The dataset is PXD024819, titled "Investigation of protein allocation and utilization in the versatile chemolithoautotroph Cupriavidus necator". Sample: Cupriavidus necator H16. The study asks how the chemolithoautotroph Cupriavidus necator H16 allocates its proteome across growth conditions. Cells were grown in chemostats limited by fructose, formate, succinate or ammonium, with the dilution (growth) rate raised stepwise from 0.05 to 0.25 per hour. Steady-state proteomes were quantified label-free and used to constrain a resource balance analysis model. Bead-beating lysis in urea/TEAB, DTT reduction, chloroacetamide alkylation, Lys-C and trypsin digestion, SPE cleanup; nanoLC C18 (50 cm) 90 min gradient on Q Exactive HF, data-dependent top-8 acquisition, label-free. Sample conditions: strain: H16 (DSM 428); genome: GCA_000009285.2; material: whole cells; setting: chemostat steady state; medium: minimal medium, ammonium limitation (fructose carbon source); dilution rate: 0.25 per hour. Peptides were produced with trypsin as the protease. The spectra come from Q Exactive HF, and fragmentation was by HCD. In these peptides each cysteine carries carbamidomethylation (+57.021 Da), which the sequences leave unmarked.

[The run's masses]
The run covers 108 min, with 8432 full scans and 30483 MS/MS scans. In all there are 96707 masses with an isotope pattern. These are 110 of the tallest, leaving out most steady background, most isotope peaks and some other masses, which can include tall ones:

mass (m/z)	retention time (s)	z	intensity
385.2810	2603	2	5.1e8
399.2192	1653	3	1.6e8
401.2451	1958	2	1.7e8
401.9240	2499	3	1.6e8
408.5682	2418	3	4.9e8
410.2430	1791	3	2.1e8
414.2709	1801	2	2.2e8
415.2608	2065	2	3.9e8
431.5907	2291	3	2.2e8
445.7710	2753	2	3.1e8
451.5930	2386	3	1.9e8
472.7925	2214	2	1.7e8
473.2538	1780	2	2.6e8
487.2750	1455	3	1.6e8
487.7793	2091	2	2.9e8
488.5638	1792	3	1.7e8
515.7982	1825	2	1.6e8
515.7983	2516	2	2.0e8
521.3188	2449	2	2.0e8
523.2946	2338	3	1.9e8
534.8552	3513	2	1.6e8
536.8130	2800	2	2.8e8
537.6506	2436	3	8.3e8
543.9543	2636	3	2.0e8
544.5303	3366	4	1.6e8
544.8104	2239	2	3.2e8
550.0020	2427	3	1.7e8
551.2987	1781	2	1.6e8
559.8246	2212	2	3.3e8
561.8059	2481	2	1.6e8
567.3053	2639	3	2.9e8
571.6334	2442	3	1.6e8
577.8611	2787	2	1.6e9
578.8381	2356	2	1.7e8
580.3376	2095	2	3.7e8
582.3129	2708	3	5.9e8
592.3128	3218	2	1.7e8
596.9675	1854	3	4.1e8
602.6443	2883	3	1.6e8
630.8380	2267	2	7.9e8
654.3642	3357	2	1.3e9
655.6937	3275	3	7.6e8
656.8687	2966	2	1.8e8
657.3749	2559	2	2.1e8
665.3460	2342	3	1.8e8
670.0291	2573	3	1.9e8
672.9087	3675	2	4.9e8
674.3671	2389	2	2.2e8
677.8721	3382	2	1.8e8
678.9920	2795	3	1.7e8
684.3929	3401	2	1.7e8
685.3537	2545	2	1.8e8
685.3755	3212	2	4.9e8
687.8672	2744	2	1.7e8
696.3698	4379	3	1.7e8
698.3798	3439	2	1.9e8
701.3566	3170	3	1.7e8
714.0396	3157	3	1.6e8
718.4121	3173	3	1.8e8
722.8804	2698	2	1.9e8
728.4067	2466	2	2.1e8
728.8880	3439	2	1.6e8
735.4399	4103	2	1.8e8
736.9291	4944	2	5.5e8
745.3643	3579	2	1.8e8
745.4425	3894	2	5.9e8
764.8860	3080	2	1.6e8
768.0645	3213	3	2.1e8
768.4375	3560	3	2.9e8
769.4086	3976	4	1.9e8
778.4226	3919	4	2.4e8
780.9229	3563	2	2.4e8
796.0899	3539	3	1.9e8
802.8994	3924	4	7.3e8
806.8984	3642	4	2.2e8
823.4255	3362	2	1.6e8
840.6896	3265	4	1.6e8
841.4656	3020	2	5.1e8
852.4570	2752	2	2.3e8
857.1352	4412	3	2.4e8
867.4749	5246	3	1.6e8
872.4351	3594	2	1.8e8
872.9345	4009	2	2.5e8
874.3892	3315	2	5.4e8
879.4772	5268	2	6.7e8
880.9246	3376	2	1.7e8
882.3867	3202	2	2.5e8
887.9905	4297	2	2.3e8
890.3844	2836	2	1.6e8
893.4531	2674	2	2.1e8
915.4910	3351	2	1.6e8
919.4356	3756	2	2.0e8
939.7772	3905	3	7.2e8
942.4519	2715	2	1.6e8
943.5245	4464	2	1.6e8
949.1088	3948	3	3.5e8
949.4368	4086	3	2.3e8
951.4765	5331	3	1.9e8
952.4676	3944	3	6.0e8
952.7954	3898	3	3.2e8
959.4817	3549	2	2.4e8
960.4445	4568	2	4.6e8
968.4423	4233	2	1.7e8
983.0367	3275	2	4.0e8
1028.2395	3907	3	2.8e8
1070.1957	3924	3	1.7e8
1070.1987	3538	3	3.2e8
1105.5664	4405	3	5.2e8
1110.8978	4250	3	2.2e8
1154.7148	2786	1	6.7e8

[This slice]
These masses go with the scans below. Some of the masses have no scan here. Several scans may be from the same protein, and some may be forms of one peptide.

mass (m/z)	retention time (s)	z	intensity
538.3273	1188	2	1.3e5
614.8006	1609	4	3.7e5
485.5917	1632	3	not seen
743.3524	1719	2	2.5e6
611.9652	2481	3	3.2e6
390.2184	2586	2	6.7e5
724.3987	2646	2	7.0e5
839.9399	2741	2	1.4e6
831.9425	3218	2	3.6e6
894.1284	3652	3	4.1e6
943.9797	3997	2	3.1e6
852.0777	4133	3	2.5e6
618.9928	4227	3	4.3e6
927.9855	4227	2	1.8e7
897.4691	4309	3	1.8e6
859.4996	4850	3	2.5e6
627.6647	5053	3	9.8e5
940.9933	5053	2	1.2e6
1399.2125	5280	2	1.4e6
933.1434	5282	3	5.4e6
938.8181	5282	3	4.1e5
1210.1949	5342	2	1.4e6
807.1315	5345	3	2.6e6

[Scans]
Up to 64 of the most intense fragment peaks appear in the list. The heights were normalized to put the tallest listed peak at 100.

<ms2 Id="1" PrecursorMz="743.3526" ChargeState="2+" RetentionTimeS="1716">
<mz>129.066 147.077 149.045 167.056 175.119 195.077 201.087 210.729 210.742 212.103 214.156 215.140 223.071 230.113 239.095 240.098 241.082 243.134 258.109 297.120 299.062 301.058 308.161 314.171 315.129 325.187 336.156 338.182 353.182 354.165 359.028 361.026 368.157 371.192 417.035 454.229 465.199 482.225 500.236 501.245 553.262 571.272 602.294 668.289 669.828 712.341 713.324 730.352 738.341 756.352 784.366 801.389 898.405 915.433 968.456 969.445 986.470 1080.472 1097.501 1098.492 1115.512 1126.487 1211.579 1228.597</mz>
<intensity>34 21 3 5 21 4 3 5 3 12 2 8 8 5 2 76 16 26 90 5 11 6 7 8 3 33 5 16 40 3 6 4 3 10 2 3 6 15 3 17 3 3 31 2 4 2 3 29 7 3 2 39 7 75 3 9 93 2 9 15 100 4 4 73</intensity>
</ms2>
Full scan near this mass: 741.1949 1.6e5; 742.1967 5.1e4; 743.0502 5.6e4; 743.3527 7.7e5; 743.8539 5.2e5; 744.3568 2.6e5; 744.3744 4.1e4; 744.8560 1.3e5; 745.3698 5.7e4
Top hit: EQIEANAQTYYR (confidence 99%)
Fragment ions:
y1 175.119
internal EA 201.087
internal IE-28 215.140
a2 230.113
b2-18 240.098
b2-17 241.082
internal IE 243.134
b2 258.109
internal EAN-18 297.120
internal IEA 314.171
internal EAN 315.129
y2 338.182
b3-18 353.182
b3-17 354.165
b3 371.192
b4-18 482.225
b4 500.236
y3 501.245
b5-18 553.262
b5 571.272
y4 602.294
b6-17 668.289
y11-18(2+) 669.828
y5-18 712.341
y5-17 713.324
y5 730.352
b7-18 738.341
b7 756.352
y6-17 784.366
y6 801.389
y7-17 898.405
y7 915.433
y8-18 968.456
y8-17 969.445
y8 986.470
y9-18 1097.501
y9-17 1098.492
y9 1115.512
y10-17 1211.579
y10 1228.597

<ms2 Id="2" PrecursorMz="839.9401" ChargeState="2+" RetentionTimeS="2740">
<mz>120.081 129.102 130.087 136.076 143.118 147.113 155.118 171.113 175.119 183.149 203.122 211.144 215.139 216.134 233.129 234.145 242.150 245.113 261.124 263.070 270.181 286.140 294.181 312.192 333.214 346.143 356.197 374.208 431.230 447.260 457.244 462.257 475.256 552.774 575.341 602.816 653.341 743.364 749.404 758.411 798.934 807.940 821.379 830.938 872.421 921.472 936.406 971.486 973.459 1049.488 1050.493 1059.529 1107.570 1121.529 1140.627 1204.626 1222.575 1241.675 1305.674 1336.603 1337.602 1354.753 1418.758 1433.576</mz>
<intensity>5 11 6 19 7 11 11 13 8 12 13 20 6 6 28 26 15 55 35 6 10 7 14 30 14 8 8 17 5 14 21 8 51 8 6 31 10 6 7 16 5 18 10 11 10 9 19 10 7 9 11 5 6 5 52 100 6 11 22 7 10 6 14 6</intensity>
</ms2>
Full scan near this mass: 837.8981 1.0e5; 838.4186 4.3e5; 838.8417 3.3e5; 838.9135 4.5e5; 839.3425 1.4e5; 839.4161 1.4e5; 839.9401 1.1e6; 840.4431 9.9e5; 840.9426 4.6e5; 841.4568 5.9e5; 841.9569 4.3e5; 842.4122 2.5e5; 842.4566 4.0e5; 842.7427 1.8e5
Top hit: YPLTPSVM(+15.99)QALEVSK (confidence 99%)
Fragment ions:
y1-18 129.102
y1-17 130.087
imm. Y 136.076
y1 147.113
internal PL-28 183.149
internal PL 211.144
internal LT 215.139
y2-18 216.134
a2 233.129
y2 234.145
b2 261.124
internal TPS 286.140
internal PLT-18 294.181
internal PLT 312.192
y3 333.214
b3-18 356.197
b3 374.208
a4 447.260
b4-18 457.244
y4 462.257
b4 475.256
y5 575.341
y11(2+) 602.816
y12(2+) 653.341
y14-18(2+) 749.404
b7 758.411
p-64(2+) 807.940
p-18(2+) 830.938
y8 921.472
y10 1107.570
y11-64 1140.627
y11 1204.626
y12-64 1241.675
y12 1305.674
y13-64 1354.753
y13 1418.758

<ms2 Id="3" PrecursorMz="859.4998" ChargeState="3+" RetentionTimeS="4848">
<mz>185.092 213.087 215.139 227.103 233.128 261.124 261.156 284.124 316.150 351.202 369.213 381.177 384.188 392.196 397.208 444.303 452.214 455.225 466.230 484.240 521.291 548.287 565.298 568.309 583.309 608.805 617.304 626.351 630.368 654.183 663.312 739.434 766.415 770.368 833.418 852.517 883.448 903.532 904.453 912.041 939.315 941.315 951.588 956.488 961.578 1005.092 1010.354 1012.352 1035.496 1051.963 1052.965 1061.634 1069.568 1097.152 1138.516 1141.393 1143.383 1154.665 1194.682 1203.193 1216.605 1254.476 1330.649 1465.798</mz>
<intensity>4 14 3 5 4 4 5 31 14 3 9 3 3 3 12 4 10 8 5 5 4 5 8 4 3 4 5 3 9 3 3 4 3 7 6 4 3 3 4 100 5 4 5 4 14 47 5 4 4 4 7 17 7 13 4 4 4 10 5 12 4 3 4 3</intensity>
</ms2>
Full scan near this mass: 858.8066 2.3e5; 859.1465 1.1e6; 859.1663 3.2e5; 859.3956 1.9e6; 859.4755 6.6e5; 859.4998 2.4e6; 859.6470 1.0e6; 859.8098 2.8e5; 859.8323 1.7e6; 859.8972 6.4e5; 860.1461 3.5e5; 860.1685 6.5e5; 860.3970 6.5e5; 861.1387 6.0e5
Top hit: AVPDALSVPLLVQTLSIIDADLRR picked at isotope +1 (confidence 90%)
Fragment ions:
internal PD-28 185.092
internal PD 213.087
internal TL 215.139
internal PDA 284.124
internal PDAL 397.208
y3 444.303
internal PDALS 484.240
y9-17(2+) 521.291
internal PDALSV 583.309
y5 630.368
y16-17(2+) 903.532
y16(2+) 912.041
y17(2+) 961.578
y18(2+) 1005.092
y19(2+) 1061.634
y20(2+) 1097.152
y21(2+) 1154.665
y22-17(2+) 1194.682
y22(2+) 1203.193

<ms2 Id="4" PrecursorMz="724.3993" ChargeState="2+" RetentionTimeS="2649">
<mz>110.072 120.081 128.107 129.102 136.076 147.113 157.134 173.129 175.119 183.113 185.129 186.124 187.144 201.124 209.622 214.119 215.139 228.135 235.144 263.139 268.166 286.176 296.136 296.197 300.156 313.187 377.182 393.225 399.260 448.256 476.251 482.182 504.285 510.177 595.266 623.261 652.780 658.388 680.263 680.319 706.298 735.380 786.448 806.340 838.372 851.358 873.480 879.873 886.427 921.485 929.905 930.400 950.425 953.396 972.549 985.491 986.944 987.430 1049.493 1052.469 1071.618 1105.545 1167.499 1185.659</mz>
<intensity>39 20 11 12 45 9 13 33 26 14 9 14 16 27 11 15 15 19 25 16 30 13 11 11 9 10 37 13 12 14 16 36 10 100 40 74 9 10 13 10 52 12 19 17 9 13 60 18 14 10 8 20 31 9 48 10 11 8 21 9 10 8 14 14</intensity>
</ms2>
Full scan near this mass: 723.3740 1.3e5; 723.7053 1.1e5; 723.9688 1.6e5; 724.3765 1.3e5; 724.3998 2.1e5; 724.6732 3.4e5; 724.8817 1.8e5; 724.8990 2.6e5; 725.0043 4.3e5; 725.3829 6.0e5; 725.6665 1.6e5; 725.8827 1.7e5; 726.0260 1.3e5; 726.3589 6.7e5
Top hit: YVNVVSGAGEALIR (confidence 99%)
Fragment ions:
imm. Y 136.076
y1 175.119
a2 235.144
b2 263.139
internal VVS-18 268.166
internal VVS 286.176
internal VNV 313.187
b3 377.182
a4 448.256
b4 476.251
y6 658.388
y8 786.448
y9 873.480
y10 972.549
y11 1071.618
y12 1185.659

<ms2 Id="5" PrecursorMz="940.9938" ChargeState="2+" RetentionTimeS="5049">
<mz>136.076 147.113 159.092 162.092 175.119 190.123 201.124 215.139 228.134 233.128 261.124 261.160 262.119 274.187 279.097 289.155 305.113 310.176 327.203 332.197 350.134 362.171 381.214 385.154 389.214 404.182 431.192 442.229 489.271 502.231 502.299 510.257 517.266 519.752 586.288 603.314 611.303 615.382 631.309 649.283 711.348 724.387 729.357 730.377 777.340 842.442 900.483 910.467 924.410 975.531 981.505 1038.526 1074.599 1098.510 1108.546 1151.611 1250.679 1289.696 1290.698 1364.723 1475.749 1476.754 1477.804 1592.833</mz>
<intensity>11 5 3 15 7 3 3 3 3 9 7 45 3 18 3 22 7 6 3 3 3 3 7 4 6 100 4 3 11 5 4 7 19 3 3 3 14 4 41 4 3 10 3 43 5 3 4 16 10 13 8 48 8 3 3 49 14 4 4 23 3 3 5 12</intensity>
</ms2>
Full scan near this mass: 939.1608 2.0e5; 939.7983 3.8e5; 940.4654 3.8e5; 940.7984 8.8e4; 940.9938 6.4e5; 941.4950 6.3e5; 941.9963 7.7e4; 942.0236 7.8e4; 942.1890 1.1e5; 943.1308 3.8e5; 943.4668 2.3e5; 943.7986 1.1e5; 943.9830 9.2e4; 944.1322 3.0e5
Top hit: (+26.02)-VYDINVLGAWLTEAYK (confidence 90%)
Fragment ions:
imm. Y 136.076
y1 147.113
imm. W 159.092
internal LT 215.139
internal IN 228.134
a2 261.160
internal YD 279.097
b2 289.155
y2 310.176
internal INV 327.203
y3 381.214
b3 404.182
internal DINV 442.229
a4 489.271
y4 510.257
b4 517.266
a5 603.314
y5 611.303
b5 631.309
y6 724.387
b6 730.377
b8 900.483
y7 910.467
y8 981.505
y9 1038.526
y10 1151.611
y11 1250.679
y12 1364.723
y13 1477.804
y14 1592.833

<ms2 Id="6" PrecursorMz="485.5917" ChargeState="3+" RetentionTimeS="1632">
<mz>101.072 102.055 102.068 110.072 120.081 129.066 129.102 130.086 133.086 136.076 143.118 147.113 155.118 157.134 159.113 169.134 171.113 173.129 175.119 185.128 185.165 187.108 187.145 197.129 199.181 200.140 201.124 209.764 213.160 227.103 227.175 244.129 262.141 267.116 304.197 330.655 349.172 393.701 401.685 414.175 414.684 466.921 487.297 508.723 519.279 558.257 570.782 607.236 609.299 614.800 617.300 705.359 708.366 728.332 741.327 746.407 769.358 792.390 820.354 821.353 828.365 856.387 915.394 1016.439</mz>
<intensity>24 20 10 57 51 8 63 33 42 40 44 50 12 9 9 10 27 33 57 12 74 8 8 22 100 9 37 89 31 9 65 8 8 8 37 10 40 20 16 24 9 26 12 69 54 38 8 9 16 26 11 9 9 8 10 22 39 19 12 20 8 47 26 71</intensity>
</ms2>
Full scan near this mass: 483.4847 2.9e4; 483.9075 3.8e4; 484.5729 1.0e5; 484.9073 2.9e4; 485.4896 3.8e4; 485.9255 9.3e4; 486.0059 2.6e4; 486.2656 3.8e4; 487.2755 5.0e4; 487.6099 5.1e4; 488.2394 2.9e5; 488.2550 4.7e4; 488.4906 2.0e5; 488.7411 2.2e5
Top hit: LLIVTSSANHDER (confidence 99%)
Fragment ions:
imm. E 102.055
imm. H 110.072
y1 175.119
a2 199.181
b2 227.175
y7(2+) 414.684
y9(2+) 508.723
y10(2+) 558.257
y11(2+) 614.800
y6 741.327
y7 828.365
y8 915.394
y9 1016.439

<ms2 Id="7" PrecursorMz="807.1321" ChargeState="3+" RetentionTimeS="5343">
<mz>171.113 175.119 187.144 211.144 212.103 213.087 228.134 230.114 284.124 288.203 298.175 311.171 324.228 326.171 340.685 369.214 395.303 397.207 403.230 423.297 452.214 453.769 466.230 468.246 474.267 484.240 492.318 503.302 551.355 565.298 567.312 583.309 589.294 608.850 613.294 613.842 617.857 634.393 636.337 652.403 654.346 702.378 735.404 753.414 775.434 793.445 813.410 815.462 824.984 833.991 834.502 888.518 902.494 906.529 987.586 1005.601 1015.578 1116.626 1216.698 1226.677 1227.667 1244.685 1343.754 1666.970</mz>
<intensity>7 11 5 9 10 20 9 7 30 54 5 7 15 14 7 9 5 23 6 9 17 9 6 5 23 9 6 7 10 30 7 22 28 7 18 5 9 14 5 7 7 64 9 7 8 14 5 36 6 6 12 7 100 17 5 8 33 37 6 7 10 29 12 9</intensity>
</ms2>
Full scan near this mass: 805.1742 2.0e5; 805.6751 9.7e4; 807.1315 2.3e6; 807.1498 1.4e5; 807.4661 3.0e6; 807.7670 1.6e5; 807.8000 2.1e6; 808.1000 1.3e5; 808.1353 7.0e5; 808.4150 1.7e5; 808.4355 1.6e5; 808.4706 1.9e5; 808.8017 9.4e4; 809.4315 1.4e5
Top hit: AVPDALSVPLLVQTLSIIDADLR (confidence 99%)
Fragment ions:
b2 171.113
y1 175.119
internal PL 211.144
internal QT-18 212.103
internal PD 213.087
internal VQ 228.134
internal QT 230.114
internal PDA 284.124
y2 288.203
internal PLL 324.228
internal PDAL 397.207
y3 403.230
internal VPLL 423.297
y4 474.267
internal PDALS 484.240
internal PLLVQ 551.355
b6 567.312
internal PDALSV 583.309
y5 589.294
y11-18(2+) 613.842
b7-18 636.337
internal PLLVQT 652.403
b7 654.346
y6 702.378
b8-18 735.404
b8 753.414
y7 815.462
y15-18(2+) 824.984
y15(2+) 833.991
y8 902.494
y9 1015.578
y10 1116.626
y11-18 1226.677
y11-17 1227.667
y11 1244.685
y12 1343.754
y15 1666.970

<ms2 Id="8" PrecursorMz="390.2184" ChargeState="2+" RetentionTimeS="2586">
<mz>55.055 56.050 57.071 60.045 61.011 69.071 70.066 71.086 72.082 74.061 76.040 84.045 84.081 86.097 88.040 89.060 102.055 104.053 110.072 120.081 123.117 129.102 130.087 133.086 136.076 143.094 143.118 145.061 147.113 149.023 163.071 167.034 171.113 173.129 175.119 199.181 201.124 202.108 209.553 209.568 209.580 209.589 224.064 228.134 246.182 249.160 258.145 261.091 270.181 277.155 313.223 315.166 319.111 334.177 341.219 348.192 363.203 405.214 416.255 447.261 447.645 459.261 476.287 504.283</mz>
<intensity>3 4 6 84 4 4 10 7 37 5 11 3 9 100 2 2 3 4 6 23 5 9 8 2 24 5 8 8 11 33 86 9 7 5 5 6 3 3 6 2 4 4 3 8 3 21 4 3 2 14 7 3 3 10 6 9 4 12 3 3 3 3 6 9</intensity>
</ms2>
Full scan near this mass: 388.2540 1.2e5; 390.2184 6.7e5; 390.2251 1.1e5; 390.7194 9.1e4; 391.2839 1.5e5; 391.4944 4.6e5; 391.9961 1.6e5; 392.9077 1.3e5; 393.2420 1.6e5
Top hit: no peptide assigned

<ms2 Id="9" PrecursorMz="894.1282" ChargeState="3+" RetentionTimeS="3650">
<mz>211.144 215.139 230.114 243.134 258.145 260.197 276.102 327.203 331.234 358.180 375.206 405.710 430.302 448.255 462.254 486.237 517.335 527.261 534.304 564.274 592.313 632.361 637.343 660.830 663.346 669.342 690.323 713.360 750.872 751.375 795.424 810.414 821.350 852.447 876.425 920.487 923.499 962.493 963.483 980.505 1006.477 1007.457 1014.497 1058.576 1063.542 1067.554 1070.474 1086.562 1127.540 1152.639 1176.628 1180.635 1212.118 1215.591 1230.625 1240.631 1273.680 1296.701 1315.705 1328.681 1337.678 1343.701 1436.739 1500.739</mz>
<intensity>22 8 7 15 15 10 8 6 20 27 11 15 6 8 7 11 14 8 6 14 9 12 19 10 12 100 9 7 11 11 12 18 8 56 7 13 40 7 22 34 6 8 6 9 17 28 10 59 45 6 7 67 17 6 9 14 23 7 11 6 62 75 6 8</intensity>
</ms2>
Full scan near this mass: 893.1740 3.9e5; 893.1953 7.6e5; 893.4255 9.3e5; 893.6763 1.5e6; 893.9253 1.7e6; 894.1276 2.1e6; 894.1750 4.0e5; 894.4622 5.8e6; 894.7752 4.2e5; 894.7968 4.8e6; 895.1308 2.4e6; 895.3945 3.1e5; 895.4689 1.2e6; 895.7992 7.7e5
Top hit: SGIPISVHEFLYPLM(+15.99)QGYDSVALK (confidence 99%)
Fragment ions:
internal IP 211.144
b3 258.145
y2 260.197
internal M(+15.99)Q 276.102
y3 331.234
internal PLM(+15.99) 358.180
y4 430.302
internal PLM(+15.99)Q 486.237
y5 517.335
internal HEFL 527.261
internal PISVH 534.304
y10(2+) 564.274
y6 632.361
y12-64(2+) 637.343
y12-17(2+) 660.830
b12-18(2+) 663.346
y12(2+) 669.342
y13(2+) 750.872
y13(2+) iso1 751.375
y7 795.424
y8 852.447
b9 920.487
y9-18 962.493
y9-17 963.483
y9 980.505
y18(2+) 1063.542
b10 1067.554
y10 1127.540
a11 1152.639
y11-64 1176.628
b11 1180.635
y21(2+) 1212.118
y11 1240.631
y12-64 1273.680
a12 1315.705
y12 1337.678
b12 1343.701
y13-64 1436.739
y13 1500.739

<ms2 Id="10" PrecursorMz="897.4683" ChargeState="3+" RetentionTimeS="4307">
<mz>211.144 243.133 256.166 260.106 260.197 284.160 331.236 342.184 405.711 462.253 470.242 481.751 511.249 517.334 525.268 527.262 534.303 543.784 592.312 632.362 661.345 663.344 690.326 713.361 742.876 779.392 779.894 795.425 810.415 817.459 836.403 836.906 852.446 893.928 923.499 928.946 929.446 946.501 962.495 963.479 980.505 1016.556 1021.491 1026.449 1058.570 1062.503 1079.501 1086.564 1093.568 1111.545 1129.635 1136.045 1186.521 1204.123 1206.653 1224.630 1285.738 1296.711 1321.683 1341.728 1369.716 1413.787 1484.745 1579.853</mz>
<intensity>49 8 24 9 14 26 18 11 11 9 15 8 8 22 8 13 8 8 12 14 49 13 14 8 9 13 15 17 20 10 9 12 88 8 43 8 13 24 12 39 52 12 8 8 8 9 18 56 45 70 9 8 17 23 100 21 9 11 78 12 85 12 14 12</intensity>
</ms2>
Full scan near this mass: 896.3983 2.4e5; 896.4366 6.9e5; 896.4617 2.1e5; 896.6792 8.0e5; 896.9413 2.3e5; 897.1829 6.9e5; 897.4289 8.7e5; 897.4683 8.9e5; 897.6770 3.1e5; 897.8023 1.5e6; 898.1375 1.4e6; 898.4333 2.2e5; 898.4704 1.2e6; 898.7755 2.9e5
Compared with scan 9, the neutral mass is about 10.02 Da heavier. The peaks in common include that scan's y2, y3, y5, y6, y7, y8 and y9.
Top hit: (+26.02)-SGIPISVHEFLYPLMQGYDSVALK (confidence 65%)
Fragment ions:
internal IP 211.144
a3 256.166
internal MQ 260.106
y2 260.197
b3 284.160
y3 331.236
internal PLM 342.184
internal PLMQ 470.242
y9-18(2+) 481.751
y5 517.334
internal HEFL 527.262
internal PISVH 534.303
y6 632.362
y12(2+) 661.345
internal PISVHE 663.344
internal PLMQGY 690.326
y13(2+) 742.876
y7 795.425
b8 817.459
y8 852.446
b9 946.501
y9-18 962.495
y9-17 963.479
y9 980.505
b10 1093.568
y10 1111.545
y21(2+) 1204.123
b11 1206.653
y11 1224.630
y12 1321.683
a12 1341.728
b12 1369.716
y13 1484.745
b14 1579.853

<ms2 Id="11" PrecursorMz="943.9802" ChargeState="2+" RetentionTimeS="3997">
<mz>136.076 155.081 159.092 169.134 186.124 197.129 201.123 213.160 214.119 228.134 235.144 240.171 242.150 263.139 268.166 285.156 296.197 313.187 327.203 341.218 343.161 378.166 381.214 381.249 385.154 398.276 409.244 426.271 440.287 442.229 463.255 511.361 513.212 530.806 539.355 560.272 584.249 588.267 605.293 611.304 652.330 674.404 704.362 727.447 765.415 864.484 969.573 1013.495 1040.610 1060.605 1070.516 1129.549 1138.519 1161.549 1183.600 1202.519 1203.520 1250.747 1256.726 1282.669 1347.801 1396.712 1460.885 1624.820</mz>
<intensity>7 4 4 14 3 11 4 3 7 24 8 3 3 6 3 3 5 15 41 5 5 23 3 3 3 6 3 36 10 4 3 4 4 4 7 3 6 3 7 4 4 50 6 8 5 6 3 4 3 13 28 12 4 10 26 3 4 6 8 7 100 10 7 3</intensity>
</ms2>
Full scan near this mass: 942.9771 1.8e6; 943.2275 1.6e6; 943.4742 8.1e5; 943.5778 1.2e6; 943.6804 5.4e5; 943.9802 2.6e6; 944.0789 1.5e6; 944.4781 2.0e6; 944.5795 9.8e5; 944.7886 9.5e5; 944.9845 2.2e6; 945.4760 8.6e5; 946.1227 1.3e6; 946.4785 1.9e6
Top hit: VYDINVLGAW(+31.99)LTEAYK (confidence 85%)
Fragment ions:
imm. Y 136.076
imm. W 159.092
a2 235.144
internal LGA 242.150
b2 263.139
internal INV 327.203
internal VLGA 341.218
internal DIN 343.161
b3 378.166
y3 381.214
internal INVL 440.287
internal DINV 442.229
b5-17 588.267
b5 605.293
y5 611.304
b6 704.362
y8 1013.495
y9 1070.516
y10 1183.600
y11 1282.669
y12 1396.712
y14 1624.820

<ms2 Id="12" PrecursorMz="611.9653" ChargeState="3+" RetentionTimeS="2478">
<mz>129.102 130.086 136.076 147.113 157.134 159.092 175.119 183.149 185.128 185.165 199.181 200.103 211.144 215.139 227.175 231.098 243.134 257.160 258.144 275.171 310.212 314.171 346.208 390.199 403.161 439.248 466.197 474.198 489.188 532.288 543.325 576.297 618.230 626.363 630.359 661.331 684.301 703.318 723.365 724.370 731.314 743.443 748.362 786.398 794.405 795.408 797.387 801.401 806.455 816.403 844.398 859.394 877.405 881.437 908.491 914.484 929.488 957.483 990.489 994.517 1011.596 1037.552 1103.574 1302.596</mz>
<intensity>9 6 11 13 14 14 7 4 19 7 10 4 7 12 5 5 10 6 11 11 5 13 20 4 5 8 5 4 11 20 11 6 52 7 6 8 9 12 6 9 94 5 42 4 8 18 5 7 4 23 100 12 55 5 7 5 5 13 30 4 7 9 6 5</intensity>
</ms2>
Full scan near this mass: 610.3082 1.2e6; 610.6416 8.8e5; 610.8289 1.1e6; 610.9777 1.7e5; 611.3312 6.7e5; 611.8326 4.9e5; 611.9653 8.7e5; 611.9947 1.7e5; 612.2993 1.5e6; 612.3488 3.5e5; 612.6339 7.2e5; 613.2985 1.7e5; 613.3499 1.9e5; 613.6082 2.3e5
Top hit: RGCDELLIESEWAQK (confidence 99%)
Fragment ions:
y1-18 129.102
y1-17 130.086
y1 147.113
imm. W 159.092
internal LL-28 199.181
internal AQ 200.103
internal EL-28 215.139
internal LL 227.175
internal EL 243.134
y2-18 257.160
y2-17 258.144
y2 275.171
y3 346.208
internal SEW 403.161
internal SEWA 474.198
b4 489.188
y4 532.288
b5 618.230
y5 661.331
a6 703.318
b6 731.314
y6 748.362
a7 816.403
b7 844.398
y7-18 859.394
y7 877.405
a8 929.488
b8 957.483
y8 990.489
y9 1103.574
b11 1302.596
Likely also present: LAEIAFSVNEK [z=2] - b2 185.128, b3 314.171, y3 390.199, y5 576.297, y6 723.365, y7 794.405

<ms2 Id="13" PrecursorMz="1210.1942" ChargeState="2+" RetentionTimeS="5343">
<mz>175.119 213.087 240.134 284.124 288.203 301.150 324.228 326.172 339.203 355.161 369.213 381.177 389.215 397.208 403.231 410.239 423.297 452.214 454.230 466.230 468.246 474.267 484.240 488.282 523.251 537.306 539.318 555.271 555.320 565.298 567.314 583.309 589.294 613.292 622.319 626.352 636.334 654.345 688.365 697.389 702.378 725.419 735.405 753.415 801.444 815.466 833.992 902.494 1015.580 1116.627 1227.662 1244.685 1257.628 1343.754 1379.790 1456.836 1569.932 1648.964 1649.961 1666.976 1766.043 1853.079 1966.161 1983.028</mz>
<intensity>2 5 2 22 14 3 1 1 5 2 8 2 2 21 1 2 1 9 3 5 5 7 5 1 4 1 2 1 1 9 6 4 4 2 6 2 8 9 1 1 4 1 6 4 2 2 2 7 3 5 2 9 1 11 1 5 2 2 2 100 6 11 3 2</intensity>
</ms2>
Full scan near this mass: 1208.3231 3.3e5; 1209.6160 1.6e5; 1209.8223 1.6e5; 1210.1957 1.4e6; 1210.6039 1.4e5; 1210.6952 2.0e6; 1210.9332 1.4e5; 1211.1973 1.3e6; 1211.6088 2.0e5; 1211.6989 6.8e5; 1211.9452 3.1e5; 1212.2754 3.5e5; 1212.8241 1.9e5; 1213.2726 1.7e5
The same neutral mass as scan 7, at another charge and at about the same time. The peaks in common include scan 7's y7, y8, y9, y10, y11, y12, y15 and y15(2+).
Top hit: AVPDALSVPLLVQTLSIIDADLR (confidence 99%)
Fragment ions:
y1 175.119
internal PD 213.087
internal PDA 284.124
y2 288.203
internal PLL 324.228
internal PDAL 397.208
y3 403.231
internal VPLL 423.297
b5 454.230
y4 474.267
internal PDALS 484.240
a6 539.318
b6 567.314
internal PDALSV 583.309
y5 589.294
a7 626.352
b7-18 636.334
b7 654.345
y6 702.378
a8 725.419
b8-18 735.405
b8 753.415
y7 815.466
y15(2+) 833.992
y8 902.494
y9 1015.580
y10 1116.627
y11-17 1227.662
y11 1244.685
y12 1343.754
y13 1456.836
y14 1569.932
y15-18 1648.964
y15-17 1649.961
y15 1666.976
y16 1766.043
y17 1853.079
y18 1966.161

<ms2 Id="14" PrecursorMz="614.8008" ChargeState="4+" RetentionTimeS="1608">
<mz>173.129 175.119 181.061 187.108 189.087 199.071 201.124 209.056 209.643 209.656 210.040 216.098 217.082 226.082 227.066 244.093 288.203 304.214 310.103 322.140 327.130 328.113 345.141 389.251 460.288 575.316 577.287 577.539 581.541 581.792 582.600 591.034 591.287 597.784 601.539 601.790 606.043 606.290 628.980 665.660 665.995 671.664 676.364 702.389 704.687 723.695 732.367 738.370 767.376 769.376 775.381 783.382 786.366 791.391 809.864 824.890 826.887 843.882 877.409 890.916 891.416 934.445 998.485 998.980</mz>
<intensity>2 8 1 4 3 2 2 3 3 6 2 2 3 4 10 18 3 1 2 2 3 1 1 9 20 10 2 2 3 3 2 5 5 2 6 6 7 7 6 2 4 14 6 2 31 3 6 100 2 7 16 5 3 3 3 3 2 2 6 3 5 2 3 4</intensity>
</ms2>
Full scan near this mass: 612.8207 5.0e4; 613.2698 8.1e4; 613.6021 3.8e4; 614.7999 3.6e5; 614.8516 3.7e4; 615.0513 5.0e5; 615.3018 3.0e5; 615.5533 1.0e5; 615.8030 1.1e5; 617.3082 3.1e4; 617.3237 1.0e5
Top hit: DQTVQYRPYRGTAEDTDATIR (confidence 99%)
Fragment ions:
internal TV-28 173.129
y1 175.119
internal DT-28 189.087
internal DT-18 199.071
internal TV 201.124
a2 216.098
internal DT 217.082
b2-18 226.082
b2-17 227.066
b2 244.093
y2 288.203
b3-18 327.130
b3-17 328.113
b3 345.141
y3 389.251
y4 460.288
y5 575.316
y16(3+) 628.980
y17(3+) 671.664
y6 676.364
y18(3+) 704.687
y19(3+) 738.370
y14(2+) 783.382
y7 791.391
b14-17(2+) 824.890
b15(2+) 890.916
b15(2+) iso1 891.416
y16-17(2+) 934.445
y17-17(2+) 998.485
y17-17(2+) iso1 998.980

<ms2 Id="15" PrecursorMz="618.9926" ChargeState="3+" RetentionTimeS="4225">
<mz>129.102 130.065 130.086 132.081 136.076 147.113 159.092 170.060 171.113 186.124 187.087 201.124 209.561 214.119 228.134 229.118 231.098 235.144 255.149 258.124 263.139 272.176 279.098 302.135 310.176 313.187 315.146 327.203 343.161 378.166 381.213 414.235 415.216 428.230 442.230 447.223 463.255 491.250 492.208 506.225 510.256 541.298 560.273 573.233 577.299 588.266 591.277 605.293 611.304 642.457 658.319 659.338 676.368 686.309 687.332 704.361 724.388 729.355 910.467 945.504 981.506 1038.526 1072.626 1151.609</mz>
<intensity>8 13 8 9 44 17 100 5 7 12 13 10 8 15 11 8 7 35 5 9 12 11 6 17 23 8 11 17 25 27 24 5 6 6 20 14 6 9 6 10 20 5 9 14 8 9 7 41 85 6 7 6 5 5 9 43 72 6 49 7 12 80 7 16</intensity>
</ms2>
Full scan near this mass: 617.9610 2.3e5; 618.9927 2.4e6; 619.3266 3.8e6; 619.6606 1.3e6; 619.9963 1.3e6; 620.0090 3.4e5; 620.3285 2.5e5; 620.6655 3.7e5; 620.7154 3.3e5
Relative to scan 5, the neutral mass is about 26.02 Da lighter. Shared peaks include that scan's y3, y4, y5, y6, y7, y8, y9 and y10. Moved by the same mass: scan 5's b2 to 263.139, b3 to 378.166, b4 to 491.250, b5 to 605.293, b6 to 704.361.
Top hit: VYDINVLGAWLTEAYK (confidence 99%)
Fragment ions:
y1-18 129.102
y1-17 130.086
imm. Y 136.076
y1 147.113
imm. W 159.092
internal LG 171.113
internal NV-28 186.124
internal DI-28 201.124
internal NV 214.119
internal IN 228.134
internal DI 229.118
internal TE 231.098
a2 235.144
internal AW 258.124
b2 263.139
internal YD 279.098
internal TEA 302.135
y2 310.176
internal GAW 315.146
internal INV 327.203
internal DIN 343.161
b3 378.166
y3 381.213
internal LTEA 415.216
internal LGAW 428.230
internal DINV 442.230
y7-17(2+) 447.223
a4 463.255
b4 491.250
internal YDIN 506.225
y4 510.256
a5 577.299
b5-17 588.266
b5 605.293
y5 611.304
a6 676.368
b6-17 687.332
b6 704.361
y6 724.388
y7 910.467
b9 945.504
y8 981.506
y9 1038.526
y10 1151.609

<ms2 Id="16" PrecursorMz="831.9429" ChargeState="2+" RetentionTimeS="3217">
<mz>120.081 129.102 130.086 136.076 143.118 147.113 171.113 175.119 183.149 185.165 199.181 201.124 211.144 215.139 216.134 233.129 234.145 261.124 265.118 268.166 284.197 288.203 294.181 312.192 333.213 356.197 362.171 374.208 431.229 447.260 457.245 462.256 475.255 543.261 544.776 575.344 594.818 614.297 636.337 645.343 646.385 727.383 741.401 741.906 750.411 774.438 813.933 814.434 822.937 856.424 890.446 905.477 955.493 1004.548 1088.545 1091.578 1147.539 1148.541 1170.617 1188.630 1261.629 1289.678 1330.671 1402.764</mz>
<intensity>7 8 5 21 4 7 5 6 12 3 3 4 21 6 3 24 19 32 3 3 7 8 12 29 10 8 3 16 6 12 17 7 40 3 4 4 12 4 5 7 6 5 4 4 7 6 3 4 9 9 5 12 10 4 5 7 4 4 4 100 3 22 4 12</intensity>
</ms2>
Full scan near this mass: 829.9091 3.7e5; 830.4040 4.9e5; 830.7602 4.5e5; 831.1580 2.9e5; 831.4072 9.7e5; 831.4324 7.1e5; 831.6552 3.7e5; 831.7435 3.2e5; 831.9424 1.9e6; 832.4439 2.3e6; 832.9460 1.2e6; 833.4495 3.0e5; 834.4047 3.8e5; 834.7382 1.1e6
Against scan 2, the neutral mass is about 15.99 Da lighter. Recurring here: scan 2's b2, b3, b4, y1, y2, y3, y4 and y5. Shifted by that mass, divided by the ion's charge: that scan's y8 to 905.477, y10 to 1091.578, y11 to 1188.630, y11(2+) to 594.818, y12 to 1289.678.
Top hit: YPLTPSVMQALEVSK (confidence 99%)
Fragment ions:
y1-18 129.102
y1-17 130.086
imm. Y 136.076
y1 147.113
internal PL-28 183.149
internal PL 211.144
internal LT 215.139
y2-18 216.134
a2 233.129
y2 234.145
b2 261.124
internal PLT-18 294.181
internal PLT 312.192
y3 333.213
b3-18 356.197
b3 374.208
a4 447.260
b4-18 457.245
y4 462.256
b4 475.255
internal PSVMQ 543.261
y5 575.344
y11(2+) 594.818
internal PSVMQA 614.297
y12-18(2+) 636.337
y12(2+) 645.343
y14-18(2+) 741.401
y14-18(2+) iso1 741.906
y14(2+) 750.411
y7 774.438
p-18(2+) 822.937
y8 905.477
y9 1004.548
b10 1088.545
y10 1091.578
y11-18 1170.617
y11 1188.630
y12 1289.678
b12 1330.671
y13 1402.764

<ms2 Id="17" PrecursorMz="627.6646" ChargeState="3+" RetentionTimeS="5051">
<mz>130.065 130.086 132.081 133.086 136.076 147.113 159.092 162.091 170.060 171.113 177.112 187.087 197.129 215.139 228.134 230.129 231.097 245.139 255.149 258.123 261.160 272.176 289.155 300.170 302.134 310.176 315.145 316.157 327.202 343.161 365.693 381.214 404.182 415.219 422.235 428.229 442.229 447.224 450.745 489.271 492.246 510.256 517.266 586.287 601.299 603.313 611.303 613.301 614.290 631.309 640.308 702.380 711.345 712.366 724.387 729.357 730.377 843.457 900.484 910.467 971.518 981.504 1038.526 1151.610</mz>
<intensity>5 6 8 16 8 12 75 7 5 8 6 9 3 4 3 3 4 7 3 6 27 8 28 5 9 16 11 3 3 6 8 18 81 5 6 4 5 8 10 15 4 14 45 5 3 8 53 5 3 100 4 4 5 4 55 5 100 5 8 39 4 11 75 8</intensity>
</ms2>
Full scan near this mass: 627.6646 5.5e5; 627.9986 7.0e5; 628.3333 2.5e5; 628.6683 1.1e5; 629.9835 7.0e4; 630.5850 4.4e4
Same neutral mass as scan 5, in a different charge state and at about the same time. Recurring here: scan 5's y3, y4, y5, y6, y7, y8, y9 and y10.
Top hit: (+26.02)-VYDINVLGAWLTEAYK (confidence 85%)
Fragment ions:
y1-17 130.086
imm. Y 136.076
y1 147.113
imm. W 159.092
internal LG 171.113
internal LT-18 197.129
internal LT 215.139
internal IN 228.134
internal AW-28 230.129
internal TE 231.097
internal AW 258.123
a2 261.160
internal WL-28 272.176
b2 289.155
internal WL 300.170
internal TEA 302.134
y2 310.176
internal GAW 315.145
internal INV 327.202
internal DIN 343.161
y3 381.214
b3 404.182
internal LTEA 415.219
internal LGAW 428.229
internal DINV 442.229
y7-17(2+) 447.224
a4 489.271
y4-18 492.246
y4 510.256
b4 517.266
a5 603.313
y5 611.303
b5-18 613.301
b5 631.309
a6 702.380
b6-18 712.366
y6 724.387
b6 730.377
b7 843.457
b8 900.484
y7 910.467
b9 971.518
y8 981.504
y9 1038.526
y10 1151.610

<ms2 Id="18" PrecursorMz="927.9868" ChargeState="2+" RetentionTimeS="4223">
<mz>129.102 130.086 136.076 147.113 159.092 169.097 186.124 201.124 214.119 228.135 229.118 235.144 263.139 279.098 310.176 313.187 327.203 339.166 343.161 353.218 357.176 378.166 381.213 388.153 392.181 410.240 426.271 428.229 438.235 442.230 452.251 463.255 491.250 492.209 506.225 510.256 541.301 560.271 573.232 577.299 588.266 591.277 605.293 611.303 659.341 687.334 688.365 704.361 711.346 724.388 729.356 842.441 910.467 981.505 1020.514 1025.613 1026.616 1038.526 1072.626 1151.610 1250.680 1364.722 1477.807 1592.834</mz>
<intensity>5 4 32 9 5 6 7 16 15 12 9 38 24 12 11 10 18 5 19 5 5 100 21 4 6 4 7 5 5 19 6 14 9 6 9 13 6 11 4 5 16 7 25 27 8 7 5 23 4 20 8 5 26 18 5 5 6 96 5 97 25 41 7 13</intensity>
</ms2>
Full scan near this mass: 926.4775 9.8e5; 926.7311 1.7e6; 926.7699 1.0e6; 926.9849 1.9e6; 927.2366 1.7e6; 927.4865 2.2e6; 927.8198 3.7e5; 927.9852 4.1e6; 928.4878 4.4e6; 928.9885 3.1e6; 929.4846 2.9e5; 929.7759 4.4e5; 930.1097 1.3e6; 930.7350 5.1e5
The same neutral mass as scan 15, in a different charge state and at about the same time. Shared peaks include scan 15's y3, y4, y5, y6, y7, y8, y9 and y10.
Top hit: VYDINVLGAWLTEAYK (confidence 99%)
Fragment ions:
y1-18 129.102
y1-17 130.086
imm. Y 136.076
y1 147.113
imm. W 159.092
internal NV-28 186.124
internal DI-28 201.124
internal NV 214.119
internal IN 228.135
internal DI 229.118
a2 235.144
b2 263.139
internal YD 279.098
y2 310.176
internal INV 327.203
internal DIN 343.161
b3 378.166
y3 381.213
internal YDI 392.181
internal LGAW 428.229
internal DINV 442.230
a4 463.255
b4 491.250
internal YDIN 506.225
y4 510.256
a5 577.299
b5-17 588.266
b5 605.293
y5 611.303
b6-17 687.334
b6 704.361
y6 724.388
y7 910.467
y8 981.505
y9-18 1020.514
y9 1038.526
y10 1151.610
y11 1250.680
y12 1364.722
y13 1477.807
y14 1592.834

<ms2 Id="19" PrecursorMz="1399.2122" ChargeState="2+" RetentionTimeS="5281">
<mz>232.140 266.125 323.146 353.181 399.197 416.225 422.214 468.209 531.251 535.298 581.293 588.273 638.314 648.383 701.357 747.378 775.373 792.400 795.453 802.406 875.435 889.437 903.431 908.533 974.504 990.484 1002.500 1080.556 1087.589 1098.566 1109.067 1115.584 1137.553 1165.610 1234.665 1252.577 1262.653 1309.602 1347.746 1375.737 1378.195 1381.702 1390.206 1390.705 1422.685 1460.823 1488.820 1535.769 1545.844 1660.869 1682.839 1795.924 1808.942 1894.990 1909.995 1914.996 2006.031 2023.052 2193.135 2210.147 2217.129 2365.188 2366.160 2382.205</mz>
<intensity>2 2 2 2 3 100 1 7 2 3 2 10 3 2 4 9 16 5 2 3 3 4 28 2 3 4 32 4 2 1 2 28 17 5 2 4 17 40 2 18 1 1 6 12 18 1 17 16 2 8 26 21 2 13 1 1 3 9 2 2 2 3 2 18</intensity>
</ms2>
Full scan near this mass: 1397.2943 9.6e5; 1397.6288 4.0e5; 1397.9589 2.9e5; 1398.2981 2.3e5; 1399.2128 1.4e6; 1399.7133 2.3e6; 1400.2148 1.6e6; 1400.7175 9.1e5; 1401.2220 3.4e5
Top hit: (-17.03)-QLQDLGHQVIFLIGDFTSTIGDPSGR (confidence 99%)
Fragment ions:
y2 232.140
internal HQ 266.125
internal GHQ 323.146
b3 353.181
y4-17 399.197
y4 416.225
internal GHQV 422.214
b4 468.209
y5 531.251
b5 581.293
y6 588.273
b6 638.314
y7 701.357
a7 747.378
b7 775.373
y8 802.406
a8 875.435
y9 889.437
b8 903.431
a9 974.504
y10 990.484
b9 1002.500
y20(2+) 1080.556
a10 1087.589
b10-17 1098.566
y21(2+) 1109.067
b10 1115.584
y11 1137.553
y22(2+) 1165.610
a11 1234.665
y12 1252.577
b11 1262.653
y13 1309.602
a12 1347.746
b12 1375.737
p-18(2+) 1390.206
p-17(2+) 1390.705
y14 1422.685
a13 1460.823
b13 1488.820
y15 1535.769
b14 1545.844
b15 1660.869
y16 1682.839
y17 1795.924
y18 1894.990
y19-17 2006.031
y19 2023.052
b20-17 2193.135
b20 2210.147
y21 2217.129
b22-17 2365.188
b22 2382.205

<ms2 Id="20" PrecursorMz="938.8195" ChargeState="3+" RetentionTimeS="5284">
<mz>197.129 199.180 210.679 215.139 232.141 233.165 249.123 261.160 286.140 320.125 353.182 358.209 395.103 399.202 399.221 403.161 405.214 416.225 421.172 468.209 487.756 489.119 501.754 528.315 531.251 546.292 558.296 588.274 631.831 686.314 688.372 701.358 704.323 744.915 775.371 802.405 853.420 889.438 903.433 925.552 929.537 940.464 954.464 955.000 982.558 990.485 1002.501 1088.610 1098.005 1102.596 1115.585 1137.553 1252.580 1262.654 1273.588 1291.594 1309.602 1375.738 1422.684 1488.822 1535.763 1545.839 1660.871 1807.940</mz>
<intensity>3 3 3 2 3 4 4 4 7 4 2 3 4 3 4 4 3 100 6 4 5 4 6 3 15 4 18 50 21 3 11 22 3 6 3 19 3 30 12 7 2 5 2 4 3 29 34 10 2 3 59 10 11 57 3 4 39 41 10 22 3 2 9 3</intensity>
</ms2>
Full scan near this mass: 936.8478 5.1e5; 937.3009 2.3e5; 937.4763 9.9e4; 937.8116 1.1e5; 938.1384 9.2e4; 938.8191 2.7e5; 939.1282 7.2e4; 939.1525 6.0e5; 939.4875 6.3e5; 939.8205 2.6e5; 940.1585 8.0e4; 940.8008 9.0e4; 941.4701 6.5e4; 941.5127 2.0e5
Compared with scan 19, this peptide measures about 17.03 Da heavier. The peaks in common include scan 19's y8, y9, y10, y11, y12, y13, y14 and y15.
Top hit: QLQDLGHQVIFLIGDFTSTIGDPSGR (confidence 99%)
Fragment ions:
internal TI-18 197.129
internal TI 215.139
y2 232.141
internal IF-28 233.165
internal FT 249.123
internal IF 261.160
internal DLG 286.140
internal GDF 320.125
b3-17 353.182
y4-17 399.202
internal LIGD 399.221
y4 416.225
internal GDFT 421.172
b4-17 468.209
b9-17(2+) 501.754
y5 531.251
b10-17(2+) 558.296
y6 588.274
b11-17(2+) 631.831
b12-17(2+) 688.372
y7 701.358
b13-17(2+) 744.915
b7-17 775.371
y8 802.405
y9 889.438
b8-17 903.433
b17-17(2+) 955.000
y10 990.485
b9-17 1002.501
b10-17 1115.585
y11 1137.553
y12 1252.580
b11-17 1262.654
y13-18 1291.594
y13 1309.602
b12-17 1375.738
y14 1422.684
b13-17 1488.822
y15 1535.763
b14-17 1545.839
b15-17 1660.871
b16-17 1807.940

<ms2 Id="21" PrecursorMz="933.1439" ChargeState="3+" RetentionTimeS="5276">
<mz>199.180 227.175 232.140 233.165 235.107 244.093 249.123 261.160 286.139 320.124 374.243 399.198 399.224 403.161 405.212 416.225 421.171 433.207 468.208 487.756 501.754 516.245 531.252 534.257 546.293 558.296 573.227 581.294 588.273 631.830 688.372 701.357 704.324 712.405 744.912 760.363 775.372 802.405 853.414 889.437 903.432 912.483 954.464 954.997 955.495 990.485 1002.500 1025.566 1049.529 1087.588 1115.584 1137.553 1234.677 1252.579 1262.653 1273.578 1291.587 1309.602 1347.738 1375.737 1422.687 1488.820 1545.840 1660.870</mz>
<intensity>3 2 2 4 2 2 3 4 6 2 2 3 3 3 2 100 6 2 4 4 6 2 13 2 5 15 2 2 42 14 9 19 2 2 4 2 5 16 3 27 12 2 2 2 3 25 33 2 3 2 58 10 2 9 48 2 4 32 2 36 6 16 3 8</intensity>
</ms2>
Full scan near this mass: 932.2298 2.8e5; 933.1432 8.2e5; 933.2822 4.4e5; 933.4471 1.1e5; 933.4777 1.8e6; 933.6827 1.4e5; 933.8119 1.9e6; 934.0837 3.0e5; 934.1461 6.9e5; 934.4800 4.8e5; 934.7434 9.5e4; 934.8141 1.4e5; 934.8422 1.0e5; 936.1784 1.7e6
Same neutral mass as scan 19, at another charge and at about the same time. Shared peaks include scan 19's y7, y8, y9, y10, y11, y12, y13 and y14.
Top hit: (-17.03)-QLQDLGHQVIFLIGDFTSTIGDPSGR (confidence 99%)
Fragment ions:
internal LI-28 199.180
internal LI 227.175
y2 232.140
internal IF-28 233.165
internal QD 244.093
internal FT 249.123
internal IF 261.160
internal DLG 286.139
internal GDF 320.124
internal IFL 374.243
y4-17 399.198
internal LIGD 399.224
y4 416.225
internal GDFT 421.171
internal IGDF 433.207
b4 468.208
b9(2+) 501.754
y5 531.252
b10(2+) 558.296
b5 581.294
y6 588.273
b11(2+) 631.830
b12(2+) 688.372
y7 701.357
b13(2+) 744.912
b7 775.372
y8 802.405
y9 889.437
b8 903.432
b17(2+) 954.997
b17(2+) iso1 955.495
y10 990.485
b9 1002.500
a10 1087.588
b10 1115.584
y11 1137.553
y12 1252.579
b11 1262.653
y13-18 1291.587
y13 1309.602
a12 1347.738
b12 1375.737
y14 1422.687
b13 1488.820
b14 1545.840
b15 1660.870

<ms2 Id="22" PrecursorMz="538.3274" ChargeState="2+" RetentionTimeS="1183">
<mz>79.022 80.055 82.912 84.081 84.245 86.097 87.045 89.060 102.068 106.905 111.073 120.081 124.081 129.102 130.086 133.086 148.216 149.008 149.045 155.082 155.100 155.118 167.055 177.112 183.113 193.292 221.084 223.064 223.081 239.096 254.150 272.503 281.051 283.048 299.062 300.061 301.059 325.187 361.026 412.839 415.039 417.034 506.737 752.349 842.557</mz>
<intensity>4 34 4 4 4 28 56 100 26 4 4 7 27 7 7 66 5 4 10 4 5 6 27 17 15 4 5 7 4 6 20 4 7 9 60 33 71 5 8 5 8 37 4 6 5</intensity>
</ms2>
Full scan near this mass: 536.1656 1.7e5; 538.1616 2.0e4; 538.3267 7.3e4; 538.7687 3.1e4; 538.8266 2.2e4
Top hit: no reliable match

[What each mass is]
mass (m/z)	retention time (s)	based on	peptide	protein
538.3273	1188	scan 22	unknown	-
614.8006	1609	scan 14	DQTVQYRPYRGTAEDTDATIR	ttg2D
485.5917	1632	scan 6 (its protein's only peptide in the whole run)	LLIVTSSANHDER	Cytochrome P450 (Q0K1Q5) (rests on one peptide)
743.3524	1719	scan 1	EQIEANAQTYYR	tyrS
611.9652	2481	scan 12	RGCDELLIESEWAQK	tyrS
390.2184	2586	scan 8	unknown	-
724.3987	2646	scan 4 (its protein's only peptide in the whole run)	YVNVVSGAGEALIR	lytT (rests on one peptide)
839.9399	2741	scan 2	YPLTPSVM(+15.99)QALEVSK	tyrS
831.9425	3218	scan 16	YPLTPSVMQALEVSK	tyrS
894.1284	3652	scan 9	SGIPISVHEFLYPLM(+15.99)QGYDSVALK	tyrS
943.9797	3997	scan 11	VYDINVLGAW(+31.99)LTEAYK	ttg2D
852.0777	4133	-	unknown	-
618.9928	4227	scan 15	VYDINVLGAWLTEAYK	ttg2D
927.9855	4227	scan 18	VYDINVLGAWLTEAYK	ttg2D
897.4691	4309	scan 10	(+26.02)-SGIPISVHEFLYPLMQGYDSVALK (uncertain)	tyrS, if the peptide is right
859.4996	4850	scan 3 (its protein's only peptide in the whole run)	AVPDALSVPLLVQTLSIIDADLRR picked at isotope +1	pdxA (rests on one peptide)
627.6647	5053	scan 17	(+26.02)-VYDINVLGAWLTEAYK	ttg2D
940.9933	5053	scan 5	(+26.02)-VYDINVLGAWLTEAYK	ttg2D
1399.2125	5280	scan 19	(-17.03)-QLQDLGHQVIFLIGDFTSTIGDPSGR	tyrS
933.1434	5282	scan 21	(-17.03)-QLQDLGHQVIFLIGDFTSTIGDPSGR	tyrS
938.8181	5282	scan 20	QLQDLGHQVIFLIGDFTSTIGDPSGR	tyrS
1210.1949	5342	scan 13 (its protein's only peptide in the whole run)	AVPDALSVPLLVQTLSIIDADLR	pdxA (rests on one peptide)
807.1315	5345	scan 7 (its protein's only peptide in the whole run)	AVPDALSVPLLVQTLSIIDADLR	pdxA (rests on one peptide)

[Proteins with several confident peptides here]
- Scans 1, 2, 9, 12, 16, 19, 20 and 21: 5 peptides of Tyrosine--tRNA ligase (tyrS, Q0KED1). These scans cover residues 12-41, 78-103, 113-124 and 176-199 of its 413 residues. Scan 10 may belong here too.
- Scans 3, 7 and 13: 2 peptides of 4-hydroxythreonine-4-phosphate dehydrogenase (pdxA, Q0KEA8). These scans cover residues 184-207 of its 367 residues.
- Scans 5, 11, 14, 15, 17 and 18: 2 peptides of ABC transporter substrate-binding protein (ttg2D, Q0K680). These scans cover residues 118-138 and 163-178 of its 209 residues.